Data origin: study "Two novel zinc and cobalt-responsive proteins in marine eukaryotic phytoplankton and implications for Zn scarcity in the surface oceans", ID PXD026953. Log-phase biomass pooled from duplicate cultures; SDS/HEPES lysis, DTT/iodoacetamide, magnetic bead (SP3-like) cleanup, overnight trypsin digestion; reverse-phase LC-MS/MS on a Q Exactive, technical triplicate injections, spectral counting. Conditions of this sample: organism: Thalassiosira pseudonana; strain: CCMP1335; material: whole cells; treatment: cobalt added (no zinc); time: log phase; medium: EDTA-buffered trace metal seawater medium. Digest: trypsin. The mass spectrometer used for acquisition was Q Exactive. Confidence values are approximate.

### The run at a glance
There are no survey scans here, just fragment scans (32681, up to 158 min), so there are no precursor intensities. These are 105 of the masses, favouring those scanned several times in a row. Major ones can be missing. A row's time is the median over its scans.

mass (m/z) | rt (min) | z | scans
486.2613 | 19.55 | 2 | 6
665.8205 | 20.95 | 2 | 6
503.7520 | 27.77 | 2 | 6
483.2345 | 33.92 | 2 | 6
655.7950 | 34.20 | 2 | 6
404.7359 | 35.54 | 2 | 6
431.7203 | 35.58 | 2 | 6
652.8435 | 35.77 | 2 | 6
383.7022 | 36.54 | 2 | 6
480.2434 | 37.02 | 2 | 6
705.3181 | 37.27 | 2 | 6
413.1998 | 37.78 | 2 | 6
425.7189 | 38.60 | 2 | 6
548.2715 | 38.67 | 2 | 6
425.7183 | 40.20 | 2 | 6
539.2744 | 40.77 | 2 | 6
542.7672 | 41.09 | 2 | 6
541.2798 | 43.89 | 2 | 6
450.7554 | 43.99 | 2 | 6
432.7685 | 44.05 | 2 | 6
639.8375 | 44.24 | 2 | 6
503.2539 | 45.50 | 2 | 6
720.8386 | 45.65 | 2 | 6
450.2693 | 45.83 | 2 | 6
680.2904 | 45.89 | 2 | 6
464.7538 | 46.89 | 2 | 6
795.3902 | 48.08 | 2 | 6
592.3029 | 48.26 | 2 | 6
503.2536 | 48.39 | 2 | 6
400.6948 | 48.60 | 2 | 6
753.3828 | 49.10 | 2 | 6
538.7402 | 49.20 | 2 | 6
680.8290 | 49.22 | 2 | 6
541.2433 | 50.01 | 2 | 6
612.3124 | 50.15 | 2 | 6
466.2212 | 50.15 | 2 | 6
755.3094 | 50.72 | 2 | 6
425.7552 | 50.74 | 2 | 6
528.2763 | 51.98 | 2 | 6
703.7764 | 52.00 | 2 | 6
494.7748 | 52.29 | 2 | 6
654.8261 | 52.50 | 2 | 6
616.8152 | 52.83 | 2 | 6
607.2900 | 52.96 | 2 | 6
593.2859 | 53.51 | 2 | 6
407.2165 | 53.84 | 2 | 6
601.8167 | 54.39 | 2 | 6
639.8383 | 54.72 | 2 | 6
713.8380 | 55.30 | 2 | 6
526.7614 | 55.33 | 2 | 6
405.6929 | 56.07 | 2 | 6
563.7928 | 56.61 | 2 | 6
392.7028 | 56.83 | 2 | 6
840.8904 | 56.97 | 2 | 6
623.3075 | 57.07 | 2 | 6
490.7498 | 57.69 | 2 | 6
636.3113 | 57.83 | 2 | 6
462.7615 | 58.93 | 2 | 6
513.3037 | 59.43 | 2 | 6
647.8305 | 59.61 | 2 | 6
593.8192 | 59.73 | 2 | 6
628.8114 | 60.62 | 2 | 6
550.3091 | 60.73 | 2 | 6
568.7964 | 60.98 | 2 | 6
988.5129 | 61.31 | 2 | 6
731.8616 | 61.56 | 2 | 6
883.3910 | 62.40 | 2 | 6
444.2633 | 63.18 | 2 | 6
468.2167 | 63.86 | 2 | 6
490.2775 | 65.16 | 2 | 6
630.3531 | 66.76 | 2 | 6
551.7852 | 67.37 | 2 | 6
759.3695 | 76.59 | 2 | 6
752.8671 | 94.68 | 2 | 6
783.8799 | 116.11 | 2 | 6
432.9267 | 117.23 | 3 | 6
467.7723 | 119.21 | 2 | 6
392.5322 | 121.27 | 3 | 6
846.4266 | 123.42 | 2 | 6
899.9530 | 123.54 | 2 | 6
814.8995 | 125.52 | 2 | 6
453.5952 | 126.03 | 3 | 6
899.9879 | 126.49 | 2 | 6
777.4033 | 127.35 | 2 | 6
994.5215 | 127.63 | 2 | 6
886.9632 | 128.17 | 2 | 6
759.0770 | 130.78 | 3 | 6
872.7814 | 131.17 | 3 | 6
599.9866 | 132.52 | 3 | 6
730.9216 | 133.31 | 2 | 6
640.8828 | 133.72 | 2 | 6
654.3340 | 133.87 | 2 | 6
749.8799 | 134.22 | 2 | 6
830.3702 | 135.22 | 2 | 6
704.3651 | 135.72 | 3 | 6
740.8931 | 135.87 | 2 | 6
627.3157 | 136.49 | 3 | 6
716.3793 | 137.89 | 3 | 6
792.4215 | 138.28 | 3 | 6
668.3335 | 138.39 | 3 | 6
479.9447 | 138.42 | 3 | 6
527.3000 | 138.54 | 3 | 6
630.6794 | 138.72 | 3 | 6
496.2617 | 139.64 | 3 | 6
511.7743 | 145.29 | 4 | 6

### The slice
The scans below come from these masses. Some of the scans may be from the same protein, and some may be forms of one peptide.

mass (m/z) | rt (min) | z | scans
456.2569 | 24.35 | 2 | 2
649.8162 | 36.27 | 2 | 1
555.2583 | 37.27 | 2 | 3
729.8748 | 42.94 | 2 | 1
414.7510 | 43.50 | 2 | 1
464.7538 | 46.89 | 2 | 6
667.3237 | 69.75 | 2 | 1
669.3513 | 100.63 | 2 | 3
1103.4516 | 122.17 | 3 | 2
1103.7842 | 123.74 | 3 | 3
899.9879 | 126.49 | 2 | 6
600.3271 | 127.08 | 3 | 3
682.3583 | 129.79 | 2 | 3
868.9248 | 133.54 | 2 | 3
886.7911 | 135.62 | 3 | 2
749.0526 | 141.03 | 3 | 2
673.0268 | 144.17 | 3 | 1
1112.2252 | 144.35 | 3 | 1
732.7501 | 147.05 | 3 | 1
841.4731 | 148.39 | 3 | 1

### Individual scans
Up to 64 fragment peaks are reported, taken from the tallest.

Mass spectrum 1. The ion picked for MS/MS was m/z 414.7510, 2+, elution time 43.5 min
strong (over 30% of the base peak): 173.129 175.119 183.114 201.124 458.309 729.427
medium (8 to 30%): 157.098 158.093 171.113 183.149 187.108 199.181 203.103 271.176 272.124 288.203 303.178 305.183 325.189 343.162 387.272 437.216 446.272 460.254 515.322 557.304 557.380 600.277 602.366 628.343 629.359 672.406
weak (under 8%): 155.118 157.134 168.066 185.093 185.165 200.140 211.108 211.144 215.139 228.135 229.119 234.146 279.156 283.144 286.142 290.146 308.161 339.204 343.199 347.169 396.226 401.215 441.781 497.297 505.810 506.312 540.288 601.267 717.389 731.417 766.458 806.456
Interpreted peaks: {"157.098": "b2", "158.093": "y1-NH3", "175.119": "y1", "271.176": "y2-NH3", "272.124": "b3", "286.142": "internal DVA", "288.203": "y2", "343.162": "internal GDVA", "387.272": "y3", "458.309": "y4", "557.380": "y5", "672.406": "y6", "729.427": "y7"}
Candidate peptides: {"VGDVAVIR": "high, 99%"}
Protein: purine-nucleoside phosphorylase (PNP1, B8C8W1, Thalassiosira pseudonana)

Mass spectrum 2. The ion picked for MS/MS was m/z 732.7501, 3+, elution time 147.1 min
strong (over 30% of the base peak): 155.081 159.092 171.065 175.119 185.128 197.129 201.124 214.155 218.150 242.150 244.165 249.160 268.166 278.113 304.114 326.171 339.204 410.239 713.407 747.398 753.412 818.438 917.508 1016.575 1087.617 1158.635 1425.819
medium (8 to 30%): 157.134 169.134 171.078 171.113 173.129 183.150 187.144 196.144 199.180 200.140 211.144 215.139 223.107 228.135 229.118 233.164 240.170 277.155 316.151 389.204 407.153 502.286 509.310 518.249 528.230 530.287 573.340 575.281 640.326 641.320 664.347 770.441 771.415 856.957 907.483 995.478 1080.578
Interpreted peaks: {"155.081": "internal PG", "157.134": "internal IA-CO", "171.113": "internal GI", "183.150": "internal LP-CO", "185.128": "internal IA", "187.144": "internal LT-CO", "197.129": "internal LT-H2O", "201.124": "internal DI-CO", "211.144": "internal LP", "214.155": "a2", "215.139": "internal LT", "229.118": "internal DI", "242.150": "b2", "244.165": "y2", "268.166": "internal LPG", "304.114": "internal TSD", "316.151": "internal SDI", "326.171": "b3-NH3", "339.204": "internal PGIA", "410.239": "internal PGIAA", "509.310": "internal PGIAAV", "528.230": "b5-NH3", "573.340": "y5", "640.326": "b6-H2O", "641.320": "b6-NH3", "713.407": "y15 2+", "747.398": "y7", "753.412": "b7-H2O", "771.415": "b7", "818.438": "y8", "907.483": "b9-H2O", "917.508": "y9", "1016.575": "y10", "1087.617": "y11", "1158.635": "y12", "1425.819": "y15"}
Candidate peptides: {"QLTSDILPGIAAVVASSSNKPK": "fairly high, 90%"}
Protein: SOUL heme-binding protein (THAPSDRAFT_22096, B8C108, Thalassiosira pseudonana)

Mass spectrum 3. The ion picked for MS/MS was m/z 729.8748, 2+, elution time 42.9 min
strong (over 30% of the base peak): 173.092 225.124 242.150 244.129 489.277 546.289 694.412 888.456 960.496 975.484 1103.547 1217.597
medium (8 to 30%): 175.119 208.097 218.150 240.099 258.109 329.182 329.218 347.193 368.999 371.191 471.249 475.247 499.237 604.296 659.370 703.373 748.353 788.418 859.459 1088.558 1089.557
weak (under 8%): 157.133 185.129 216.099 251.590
Interpreted peaks: {"157.133": "internal IA-CO", "173.092": "internal TA", "185.129": "internal IA", "218.150": "y2", "225.124": "b2-NH3", "240.099": "internal QE-H2O", "242.150": "b2", "258.109": "internal QE", "329.182": "y3-H2O", "347.193": "y3", "371.191": "b3", "475.247": "y4", "546.289": "y5", "659.370": "y6", "788.418": "y7", "859.459": "y8", "960.496": "y9", "1088.558": "y10", "1089.557": "y10 isotope", "1217.597": "y11"}
Candidate peptides: {"LQEQTAEIAQEAK": "high, 99%"}
Protein: SOUL heme-binding protein (THAPSDRAFT_22096, B8C108, Thalassiosira pseudonana)

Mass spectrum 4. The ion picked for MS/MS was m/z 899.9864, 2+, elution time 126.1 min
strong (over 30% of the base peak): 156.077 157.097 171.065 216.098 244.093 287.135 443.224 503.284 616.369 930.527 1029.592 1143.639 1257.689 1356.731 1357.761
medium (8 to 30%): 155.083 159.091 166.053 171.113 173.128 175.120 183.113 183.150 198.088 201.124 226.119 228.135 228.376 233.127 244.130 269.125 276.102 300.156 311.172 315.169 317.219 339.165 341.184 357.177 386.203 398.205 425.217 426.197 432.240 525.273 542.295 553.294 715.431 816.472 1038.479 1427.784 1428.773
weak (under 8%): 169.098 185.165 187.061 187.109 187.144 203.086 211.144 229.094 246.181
Interpreted peaks: {"157.097": "b2", "169.098": "internal VS-H2O", "171.113": "internal AV", "173.128": "internal TV-CO", "183.113": "internal TV-H2O", "187.109": "internal VS", "198.088": "internal SQ-H2O", "201.124": "internal TV", "216.098": "internal SQ", "226.119": "b3-H2O", "229.094": "internal NN", "244.130": "b3", "246.181": "y2", "269.125": "internal SQA-H2O", "287.135": "internal SQA", "300.156": "internal LAD", "315.169": "internal VSQ", "317.219": "y3", "357.177": "internal ADAV", "386.203": "internal VSQA", "425.217": "b5-H2O", "426.197": "b5-NH3", "432.240": "y4", "443.224": "b5", "503.284": "y5", "525.273": "b6-NH3", "542.295": "b6", "616.369": "y6", "715.431": "y7", "816.472": "y8", "930.527": "y9", "1029.592": "y10", "1143.639": "y11", "1257.689": "y12", "1356.731": "y13", "1427.784": "y14"}
Candidate peptides: {"GVSQAVNNVNTVLADAVK": "high, 99%"}
Protein: phosphopyruvate hydratase (ENO1, B8BZT5, Thalassiosira pseudonana)

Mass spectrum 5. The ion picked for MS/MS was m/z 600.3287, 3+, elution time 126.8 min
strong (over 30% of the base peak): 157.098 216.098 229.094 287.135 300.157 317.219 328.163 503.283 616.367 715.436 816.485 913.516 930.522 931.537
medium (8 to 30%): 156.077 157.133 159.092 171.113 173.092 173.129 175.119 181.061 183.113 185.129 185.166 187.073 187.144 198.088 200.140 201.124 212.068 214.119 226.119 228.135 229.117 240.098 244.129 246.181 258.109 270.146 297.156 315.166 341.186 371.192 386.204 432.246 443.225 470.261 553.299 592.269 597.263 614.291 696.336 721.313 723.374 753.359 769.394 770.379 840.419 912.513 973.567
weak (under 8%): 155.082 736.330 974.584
The same neutral mass as scan 4, at another charge. Shared peaks include scan 4's y2, y3, y4, y5, y6, y7, y8 and y9.
Interpreted peaks: {"157.098": "b2", "226.119": "b3-H2O", "244.129": "b3", "246.181": "y2", "258.109": "internal ADA", "287.135": "internal SQA", "297.156": "internal VSQ-H2O", "300.157": "internal LAD", "315.166": "internal VSQ", "317.219": "y3", "328.163": "internal VNN", "371.192": "internal LADA", "386.204": "internal VSQA", "432.246": "y4", "443.225": "b5", "503.283": "y5", "616.367": "y6", "715.436": "y7", "753.359": "b8-NH3", "770.379": "b8", "816.485": "y8", "912.513": "y9-H2O", "930.522": "y9"}
Candidate peptides: {"GVSQAVNNVNTVLADAVK": "fairly high, 95%"}
Protein: phosphopyruvate hydratase (ENO1, B8BZT5, Thalassiosira pseudonana)

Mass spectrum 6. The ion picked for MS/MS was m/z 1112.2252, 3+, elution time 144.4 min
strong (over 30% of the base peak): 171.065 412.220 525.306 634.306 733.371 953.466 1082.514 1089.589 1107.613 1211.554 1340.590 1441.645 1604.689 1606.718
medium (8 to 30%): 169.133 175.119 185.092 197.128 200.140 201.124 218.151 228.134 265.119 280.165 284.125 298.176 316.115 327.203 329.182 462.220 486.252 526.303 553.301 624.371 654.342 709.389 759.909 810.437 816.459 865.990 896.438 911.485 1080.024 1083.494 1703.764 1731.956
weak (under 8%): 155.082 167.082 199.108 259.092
Interpreted peaks: {"155.082": "internal GP", "167.082": "internal PS-H2O", "169.133": "internal PV-CO", "185.092": "internal PS", "197.128": "internal PV", "199.108": "internal TP", "200.140": "y2-H2O", "201.124": "y2-NH3", "218.151": "y2", "228.134": "internal LN", "259.092": "internal EE", "265.119": "internal YT", "280.165": "internal VTP-H2O", "284.125": "internal GPE", "298.176": "internal VTP", "316.115": "internal EEG", "327.203": "internal NLV", "329.182": "y3-H2O", "412.220": "b4", "462.220": "y4", "525.306": "internal PSLNL", "624.371": "internal PSLNLV", "634.306": "y6", "654.342": "b6", "733.371": "y7", "759.909": "b15 2+", "810.437": "b8", "816.459": "b16 2+", "865.990": "b17 2+", "896.438": "y8", "911.485": "b9", "953.466": "y9", "1082.514": "y10", "1089.589": "b11-H2O", "1107.613": "b11", "1211.554": "y11", "1340.590": "y12", "1441.645": "y13", "1604.689": "y14", "1703.764": "y15"}
Candidate peptides: {"EKGPELGVTPVPSLNLVYTEEEGYVTADEAK": "high, 99%"}
Protein: sulfate adenylyltransferase (THAPSDRAFT_1326, B8BQL7, Thalassiosira pseudonana)

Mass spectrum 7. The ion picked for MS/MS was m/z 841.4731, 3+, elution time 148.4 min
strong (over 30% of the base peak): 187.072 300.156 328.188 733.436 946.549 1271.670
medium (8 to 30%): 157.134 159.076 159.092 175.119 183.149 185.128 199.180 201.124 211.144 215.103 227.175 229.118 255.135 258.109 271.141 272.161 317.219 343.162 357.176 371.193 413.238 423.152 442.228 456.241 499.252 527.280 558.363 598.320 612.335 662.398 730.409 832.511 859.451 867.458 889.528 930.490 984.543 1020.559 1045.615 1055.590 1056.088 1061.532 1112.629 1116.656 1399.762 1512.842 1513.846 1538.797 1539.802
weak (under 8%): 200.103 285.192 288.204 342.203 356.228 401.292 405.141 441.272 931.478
Interpreted peaks: {"159.076": "a2", "187.072": "b2", "200.103": "internal AAG", "258.109": "internal AEG", "271.141": "internal AAGA", "272.161": "a3", "300.156": "b3", "317.219": "y3", "328.188": "internal IDV", "357.176": "internal DLQ", "413.238": "b4", "441.272": "internal IDVI", "558.363": "y5", "612.335": "b7", "730.409": "y7", "859.451": "y8", "930.490": "y9", "984.543": "y19 2+", "1055.590": "y21 2+", "1056.088": "y21 2+ isotope", "1061.532": "y10", "1271.670": "y12", "1399.762": "y13", "1512.842": "y14", "1513.846": "y14 isotope"}
Candidate peptides: {"DALIAAGAIDVIKPIMAEGDLQGLK": "high, 99%"}
Protein: Uncharacterized protein (THAPSDRAFT_21916, B8BYQ5, Thalassiosira pseudonana)

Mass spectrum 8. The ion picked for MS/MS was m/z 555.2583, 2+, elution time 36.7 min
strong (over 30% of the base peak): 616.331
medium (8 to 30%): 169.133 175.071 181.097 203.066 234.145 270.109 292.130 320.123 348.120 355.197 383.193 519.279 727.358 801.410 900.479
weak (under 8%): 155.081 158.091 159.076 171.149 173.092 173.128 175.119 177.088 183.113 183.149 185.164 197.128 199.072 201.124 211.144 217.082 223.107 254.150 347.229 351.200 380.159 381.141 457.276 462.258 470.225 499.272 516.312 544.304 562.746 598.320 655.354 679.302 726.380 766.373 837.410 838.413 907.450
Interpreted peaks: {"155.081": "internal PG", "173.128": "internal LS-CO", "175.071": "a2", "183.113": "internal LS-H2O", "201.124": "internal LS", "203.066": "b2", "234.145": "y2", "270.109": "internal PGD", "292.130": "internal YQ", "347.229": "y3", "348.120": "b3-H2O", "383.193": "internal PGDL", "462.258": "y4", "470.225": "internal PGDLS", "519.279": "y5", "598.320": "y6-H2O", "616.331": "y6", "726.380": "y7-H2O", "727.358": "y7-NH3", "907.450": "y8"}
Candidate peptides: {"DSYQPGDLSK": "high, 99%"}
Protein: Uncharacterized protein (THAPSDRAFT_5456, B8C2Y9, Thalassiosira pseudonana)

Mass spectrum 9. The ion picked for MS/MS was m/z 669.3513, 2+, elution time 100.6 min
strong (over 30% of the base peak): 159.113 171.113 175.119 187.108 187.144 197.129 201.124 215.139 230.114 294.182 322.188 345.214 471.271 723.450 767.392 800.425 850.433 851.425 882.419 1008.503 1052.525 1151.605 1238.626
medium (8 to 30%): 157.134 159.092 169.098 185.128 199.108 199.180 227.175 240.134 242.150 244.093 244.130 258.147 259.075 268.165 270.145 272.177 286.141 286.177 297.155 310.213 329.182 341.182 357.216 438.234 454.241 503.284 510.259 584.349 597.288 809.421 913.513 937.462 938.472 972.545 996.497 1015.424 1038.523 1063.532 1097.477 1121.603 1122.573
Interpreted peaks: {"159.113": "a2", "169.098": "b2-H2O", "187.108": "b2", "240.134": "internal VAS-H2O", "244.130": "internal SVG", "258.147": "internal VAS", "268.165": "b3-H2O", "286.141": "internal GLD", "286.177": "b3", "294.182": "y2", "357.216": "internal SVGL", "510.259": "y4", "597.288": "y5", "767.392": "y7", "882.419": "y8", "1052.525": "y10", "1151.605": "y11", "1238.626": "y12"}
Candidate peptides: {"VSVGLDVASSEFK": "high, 99%"}
Protein: phosphopyruvate hydratase (ENO1, B8BZT5, Thalassiosira pseudonana)
Likely interfering peptide: LTIASPSDLGFSK (2+), giving b2 215.139, y4 438.234, y8 850.433, y9 937.462, y10 1008.503

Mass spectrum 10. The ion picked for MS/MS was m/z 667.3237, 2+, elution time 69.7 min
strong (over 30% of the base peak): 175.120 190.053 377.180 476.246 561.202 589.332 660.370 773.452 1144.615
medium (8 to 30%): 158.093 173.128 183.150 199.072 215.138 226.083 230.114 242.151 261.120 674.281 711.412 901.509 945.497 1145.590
Interpreted peaks: {"158.093": "y1-NH3", "175.120": "y1", "190.053": "b1", "242.151": "internal QL", "377.180": "y3", "476.246": "y4", "561.202": "b4", "589.332": "y5", "660.370": "y6", "674.281": "b5", "773.452": "y7", "901.509": "y8", "1144.615": "y10"}
Candidate peptides: {"(+42.01)-M(+15.99)ENQLALVSDR": "high, 99%"}
Protein: Uncharacterized protein (THAPSDRAFT_2496, B8BUI9, Thalassiosira pseudonana)

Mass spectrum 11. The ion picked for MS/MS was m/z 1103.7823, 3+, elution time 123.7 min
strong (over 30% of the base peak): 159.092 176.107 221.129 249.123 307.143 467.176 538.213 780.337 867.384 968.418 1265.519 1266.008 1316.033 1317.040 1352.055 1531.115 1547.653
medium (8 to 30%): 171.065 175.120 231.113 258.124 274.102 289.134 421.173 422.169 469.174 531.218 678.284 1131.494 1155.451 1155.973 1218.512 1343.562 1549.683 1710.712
Interpreted peaks: {"159.092": "immonium W", "221.129": "a2", "231.113": "b2-H2O", "249.123": "b2", "258.124": "internal WA", "274.102": "internal TGD", "289.134": "y2-H2O", "307.143": "y2", "421.173": "b4", "422.169": "internal NYGS", "467.176": "y3", "538.213": "y4", "678.284": "b6", "780.337": "y6", "867.384": "y7", "968.418": "y8", "1131.494": "y9", "1155.451": "y20 2+", "1218.512": "y10", "1265.519": "y22 2+", "1316.033": "y23 2+", "1547.653": "y14", "1710.712": "y15"}
Candidate peptides: {"FTGDWATGYC(+57.02)STHNYGSGQSYTSELAC(+57.02)C(+57.02)K as its M+1 isotope": "low, 45%", "FTGDWATGYC(+57.02)STHN(+0.98)YGSGQSYTSELAC(+57.02)C(+57.02)K": "very low, 35%"}
Protein: Uncharacterized protein (THAPSDRAFT_8028, B8C872, Thalassiosira pseudonana), if the peptide is right

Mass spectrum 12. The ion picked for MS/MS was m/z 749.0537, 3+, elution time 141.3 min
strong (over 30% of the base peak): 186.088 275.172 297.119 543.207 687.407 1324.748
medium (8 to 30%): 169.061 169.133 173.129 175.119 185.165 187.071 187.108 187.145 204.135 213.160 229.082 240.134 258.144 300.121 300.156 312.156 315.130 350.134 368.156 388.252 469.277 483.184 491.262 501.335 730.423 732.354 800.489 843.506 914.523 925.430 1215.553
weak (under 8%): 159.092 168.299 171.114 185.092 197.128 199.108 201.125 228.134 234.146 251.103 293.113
Interpreted peaks: {"169.061": "b2-H2O", "169.133": "internal PV-CO", "171.114": "internal IG", "186.088": "internal GQ", "187.071": "b2", "187.108": "y2-NH3", "197.128": "internal PV", "204.135": "y2", "228.134": "internal NI", "258.144": "y3-NH3", "275.172": "y3", "293.113": "internal YE", "297.119": "b3-H2O", "300.156": "internal IGE", "312.156": "internal PVD", "315.130": "b3", "350.134": "internal ADY", "368.156": "b4-H2O", "388.252": "y4", "483.184": "b5-H2O", "501.335": "y5", "687.407": "y7", "800.489": "y8", "914.523": "y9", "1324.748": "y13"}
Candidate peptides: {"EGQADYEKPVDVNIGELIAGK": "high, 99%"}
Protein: Thioredoxin domain-containing protein (THAPSDRAFT_270261, B8C6V9, Thalassiosira pseudonana)

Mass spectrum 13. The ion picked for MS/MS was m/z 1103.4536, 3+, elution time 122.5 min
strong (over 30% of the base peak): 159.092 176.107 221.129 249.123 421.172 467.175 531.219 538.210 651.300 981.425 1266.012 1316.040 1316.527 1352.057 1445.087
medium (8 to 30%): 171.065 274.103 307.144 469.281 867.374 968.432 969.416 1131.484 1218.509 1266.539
Interpreted peaks: {"159.092": "immonium W", "221.129": "a2", "249.123": "b2", "274.103": "internal TGD", "307.144": "y2", "421.172": "b4", "467.175": "y3", "538.210": "y4", "651.300": "y5", "867.374": "y7", "968.432": "y8", "981.425": "y17 2+", "1131.484": "y9", "1218.509": "y10", "1316.040": "y23 2+"}
Candidate peptides: {"FTGDWATGYC(+57.02)STHNYGSGQSYTSELAC(+57.02)C(+57.02)K": "fairly high, 90%"}
Protein: Uncharacterized protein (THAPSDRAFT_8028, B8C872, Thalassiosira pseudonana)

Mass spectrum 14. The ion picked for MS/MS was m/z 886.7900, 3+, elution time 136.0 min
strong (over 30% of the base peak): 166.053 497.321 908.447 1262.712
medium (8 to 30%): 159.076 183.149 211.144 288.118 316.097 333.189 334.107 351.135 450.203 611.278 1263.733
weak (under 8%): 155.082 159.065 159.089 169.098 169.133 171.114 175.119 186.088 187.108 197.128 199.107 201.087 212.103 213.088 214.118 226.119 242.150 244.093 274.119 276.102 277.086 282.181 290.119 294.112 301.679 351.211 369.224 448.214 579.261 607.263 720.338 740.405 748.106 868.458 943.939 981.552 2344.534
Interpreted peaks: {"159.076": "b2", "244.093": "internal AGD", "282.181": "internal LPA", "288.118": "b3", "351.211": "internal PPR", "497.321": "y4", "740.405": "y7", "868.458": "y8", "981.552": "y9", "1262.712": "y12"}
Candidate peptides: {"SAEYSATAIQNM(+15.99)LPAILQAGDPPRK": "fairly high, 90%"}
Protein: Uncharacterized protein (THAPSDRAFT_21916, B8BYQ5, Thalassiosira pseudonana)

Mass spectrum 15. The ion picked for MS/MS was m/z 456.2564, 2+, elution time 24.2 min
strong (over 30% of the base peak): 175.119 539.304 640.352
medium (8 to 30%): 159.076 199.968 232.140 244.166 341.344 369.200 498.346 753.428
Interpreted peaks: {"159.076": "b2", "175.119": "y1", "232.140": "y2", "244.166": "a3", "369.200": "y3", "539.304": "y5", "640.352": "y6"}
Candidate peptides: {"SAITGIHGR": "high, 99%"}
Protein: phosphopyruvate hydratase (ENO1, B8BZT5, Thalassiosira pseudonana)

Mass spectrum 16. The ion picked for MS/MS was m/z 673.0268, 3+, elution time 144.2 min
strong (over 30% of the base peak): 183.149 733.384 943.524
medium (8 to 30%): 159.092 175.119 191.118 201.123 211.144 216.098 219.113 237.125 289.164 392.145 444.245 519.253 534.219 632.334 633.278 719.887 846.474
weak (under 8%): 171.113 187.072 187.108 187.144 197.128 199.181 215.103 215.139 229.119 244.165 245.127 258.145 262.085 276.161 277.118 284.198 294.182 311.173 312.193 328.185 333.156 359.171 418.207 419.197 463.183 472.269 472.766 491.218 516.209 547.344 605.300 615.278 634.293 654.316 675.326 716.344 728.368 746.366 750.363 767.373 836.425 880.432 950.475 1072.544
Interpreted peaks: {"175.119": "y1", "183.149": "internal IP-CO", "187.108": "internal DV-CO", "187.144": "internal IT-CO", "191.118": "internal AF-CO", "197.128": "internal IT-H2O", "201.123": "internal LS", "211.144": "internal IP", "215.103": "internal DV", "215.139": "internal IT", "216.098": "internal SQ", "219.113": "internal AF", "277.118": "internal FE", "289.164": "y2", "294.182": "internal PIT-H2O", "312.193": "internal PIT", "328.185": "internal DVL", "392.145": "internal FED", "418.207": "y3", "419.197": "b4", "463.183": "internal AFED", "472.269": "y8 2+", "516.209": "b5-H2O", "519.253": "y4", "534.219": "b5", "615.278": "b6-H2O", "632.334": "y5", "633.278": "b6", "716.344": "y6-NH3", "728.368": "b7-H2O", "733.384": "y6", "746.366": "b7", "846.474": "y7", "943.524": "y8"}
Candidate peptides: {"AAFEDVLSQIPITITENR": "high, 99%"}
Protein: Coatomer subunit alpha (COP1, B8C5Y5, Thalassiosira pseudonana)

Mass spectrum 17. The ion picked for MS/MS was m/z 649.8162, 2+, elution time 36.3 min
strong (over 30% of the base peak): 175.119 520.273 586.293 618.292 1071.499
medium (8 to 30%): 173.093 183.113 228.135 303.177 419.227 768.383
Interpreted peaks: {"228.135": "b2", "419.227": "y4", "520.273": "y5", "768.383": "y7", "1071.499": "y10"}
Candidate peptides: {"INSTDTFTSNAK": "fairly high, 90%"}
Protein: Cullin (THAPSDRAFT_267964, B8BQ40, Thalassiosira pseudonana)

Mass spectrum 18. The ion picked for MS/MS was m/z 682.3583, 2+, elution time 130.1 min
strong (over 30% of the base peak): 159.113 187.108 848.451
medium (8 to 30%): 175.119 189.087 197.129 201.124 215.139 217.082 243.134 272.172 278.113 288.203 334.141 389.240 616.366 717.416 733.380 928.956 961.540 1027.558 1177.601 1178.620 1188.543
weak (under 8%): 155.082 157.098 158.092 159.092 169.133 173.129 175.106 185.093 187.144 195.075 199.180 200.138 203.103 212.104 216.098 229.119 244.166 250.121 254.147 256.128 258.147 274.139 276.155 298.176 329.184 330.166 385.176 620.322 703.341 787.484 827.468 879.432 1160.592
Interpreted peaks: {"159.113": "a2", "187.108": "b2", "189.087": "internal SE-CO", "215.139": "internal EL-CO", "216.098": "internal TN", "217.082": "internal SE", "243.134": "internal EL", "256.128": "b3-H2O", "258.147": "y2-H2O", "274.139": "b3", "276.155": "y2", "329.184": "internal TNI", "330.166": "internal SEL", "385.176": "b4-H2O", "389.240": "y3", "616.366": "y5", "717.416": "y6", "848.451": "y7", "961.540": "y8", "1160.592": "y10-NH3", "1177.601": "y10"}
Candidate peptides: {"SVSELMTNIIEK": "high, 99%"}
Protein: Uncharacterized protein (THAPSDRAFT_21916, B8BYQ5, Thalassiosira pseudonana)

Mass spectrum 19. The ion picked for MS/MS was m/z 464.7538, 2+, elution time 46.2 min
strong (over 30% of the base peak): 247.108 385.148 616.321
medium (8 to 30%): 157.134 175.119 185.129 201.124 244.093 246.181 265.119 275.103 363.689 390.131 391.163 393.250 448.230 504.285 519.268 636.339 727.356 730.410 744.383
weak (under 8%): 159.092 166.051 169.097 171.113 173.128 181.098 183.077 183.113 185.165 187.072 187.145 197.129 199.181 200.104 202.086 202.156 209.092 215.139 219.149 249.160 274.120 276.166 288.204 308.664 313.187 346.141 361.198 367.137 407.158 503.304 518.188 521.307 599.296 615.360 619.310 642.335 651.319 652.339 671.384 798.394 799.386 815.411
Interpreted peaks: {"157.134": "a2", "159.092": "immonium W", "175.119": "y1", "185.129": "b2", "308.664": "y5 2+", "313.187": "b3", "361.198": "y2", "363.689": "y6-H2O 2+", "448.230": "y3", "519.268": "y4", "599.296": "y5-NH3", "616.321": "y5", "727.356": "y6-NH3", "744.383": "y6", "798.394": "y7-NH3", "815.411": "y7"}
Candidate peptides: {"LAQPASWR": "high, 99%"}
Protein: Uncharacterized protein (THAPSDRAFT_25182, B8LCU9, Thalassiosira pseudonana)

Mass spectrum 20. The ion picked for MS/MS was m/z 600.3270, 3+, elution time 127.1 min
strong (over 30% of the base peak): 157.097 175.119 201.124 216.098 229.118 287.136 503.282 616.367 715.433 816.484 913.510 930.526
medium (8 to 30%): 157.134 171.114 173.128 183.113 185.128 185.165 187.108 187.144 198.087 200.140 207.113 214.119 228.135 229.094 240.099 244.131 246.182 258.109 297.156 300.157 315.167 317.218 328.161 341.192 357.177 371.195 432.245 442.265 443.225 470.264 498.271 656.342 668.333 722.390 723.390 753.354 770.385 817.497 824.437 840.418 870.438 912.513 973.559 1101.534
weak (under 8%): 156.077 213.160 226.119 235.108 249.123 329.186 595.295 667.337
The same neutral mass as scan 4, in a different charge state. The peaks in common include scan 4's y2, y3, y4, y5, y6, y7, y8 and y9.
Interpreted peaks: {"157.097": "b2", "157.134": "internal LA-CO", "171.114": "internal AV", "173.128": "internal TV-CO", "183.113": "internal TV-H2O", "185.128": "internal LA", "185.165": "internal VL-CO", "187.108": "internal VS", "198.087": "internal SQ-H2O", "201.124": "internal TV", "213.160": "internal VL", "214.119": "internal VN", "216.098": "internal SQ", "226.119": "b3-H2O", "229.094": "internal NN", "244.131": "b3", "246.182": "y2", "258.109": "internal ADA", "287.136": "internal SQA", "297.156": "internal VSQ-H2O", "300.157": "internal LAD", "315.167": "internal VSQ", "317.218": "y3", "328.161": "internal VNN", "357.177": "internal ADAV", "371.195": "internal LADA", "432.245": "y4", "443.225": "b5", "503.282": "y5", "616.367": "y6", "656.342": "b7", "715.433": "y7", "753.354": "b8-NH3", "770.385": "b8", "816.484": "y8", "912.513": "y9-H2O", "913.510": "y9-NH3", "930.526": "y9"}
Candidate peptides: {"GVSQAVNNVNTVLADAVK": "high, 98%"}
Protein: phosphopyruvate hydratase (ENO1, B8BZT5, Thalassiosira pseudonana)

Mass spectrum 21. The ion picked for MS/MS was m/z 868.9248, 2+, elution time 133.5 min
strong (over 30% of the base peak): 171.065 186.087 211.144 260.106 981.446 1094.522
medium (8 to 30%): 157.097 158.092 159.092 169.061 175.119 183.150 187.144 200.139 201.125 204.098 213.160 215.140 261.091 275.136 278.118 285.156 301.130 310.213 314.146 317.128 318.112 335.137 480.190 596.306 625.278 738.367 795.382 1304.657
Interpreted peaks: no assignments
Candidate peptides: no confident match

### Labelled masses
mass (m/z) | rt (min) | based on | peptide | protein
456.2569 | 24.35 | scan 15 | SAITGIHGR | ENO1
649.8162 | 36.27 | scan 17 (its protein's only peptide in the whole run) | INSTDTFTSNAK | Cullin (B8BQ40) (rests on one peptide)
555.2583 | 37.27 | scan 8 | DSYQPGDLSK | Uncharacterized protein (B8C2Y9)
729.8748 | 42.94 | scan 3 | LQEQTAEIAQEAK | SOUL heme-binding protein (B8C108)
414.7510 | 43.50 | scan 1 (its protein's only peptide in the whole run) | VGDVAVIR | PNP1 (rests on one peptide)
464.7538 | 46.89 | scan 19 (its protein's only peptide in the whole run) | LAQPASWR | Uncharacterized protein (B8LCU9) (rests on one peptide)
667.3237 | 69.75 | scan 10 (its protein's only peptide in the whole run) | (+42.01)-M(+15.99)ENQLALVSDR | Uncharacterized protein (B8BUI9) (rests on one peptide)
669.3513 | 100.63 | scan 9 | VSVGLDVASSEFK | ENO1
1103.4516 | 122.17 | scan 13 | FTGDWATGYC(+57.02)STHNYGSGQSYTSELAC(+57.02)C(+57.02)K | Uncharacterized protein (B8C872)
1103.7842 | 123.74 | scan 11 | FTGDWATGYC(+57.02)STHNYGSGQSYTSELAC(+57.02)C(+57.02)K as its M+1 isotope (only a guess) | Uncharacterized protein (B8C872), if the peptide is right
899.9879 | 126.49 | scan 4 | GVSQAVNNVNTVLADAVK | ENO1
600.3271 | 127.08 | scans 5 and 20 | GVSQAVNNVNTVLADAVK | ENO1
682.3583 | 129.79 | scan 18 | SVSELMTNIIEK | Uncharacterized protein (B8BYQ5)
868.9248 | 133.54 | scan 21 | unlabelled | -
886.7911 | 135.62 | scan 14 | SAEYSATAIQNM(+15.99)LPAILQAGDPPRK | Uncharacterized protein (B8BYQ5)
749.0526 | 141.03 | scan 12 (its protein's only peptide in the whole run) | EGQADYEKPVDVNIGELIAGK | Thioredoxin domain-containing protein (B8C6V9) (rests on one peptide)
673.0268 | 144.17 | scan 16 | AAFEDVLSQIPITITENR | COP1
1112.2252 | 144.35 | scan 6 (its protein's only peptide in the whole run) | EKGPELGVTPVPSLNLVYTEEEGYVTADEAK | sulfate adenylyltransferase (B8BQL7) (rests on one peptide)
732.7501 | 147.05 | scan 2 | QLTSDILPGIAAVVASSSNKPK | SOUL heme-binding protein (B8C108)
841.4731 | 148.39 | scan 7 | DALIAAGAIDVIKPIMAEGDLQGLK | Uncharacterized protein (B8BYQ5)

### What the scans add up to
- Scans 2 and 3: 2 peptides of SOUL heme-binding protein (THAPSDRAFT_22096, B8C108, Thalassiosira pseudonana). These scans cover residues 157-178 and 230-242 of its 460 residues.
- Scans 4, 5, 9, 15 and 20: 3 peptides of phosphopyruvate hydratase (ENO1, B8BZT5, Thalassiosira pseudonana). These scans cover residues 2-10, 61-78 and 238-250 of its 440 residues.
- Scans 7, 14 and 18: 3 peptides of Uncharacterized protein (THAPSDRAFT_21916, B8BYQ5, Thalassiosira pseudonana). These scans cover residues 292-316, 341-352 and 431-455 of its 556 residues.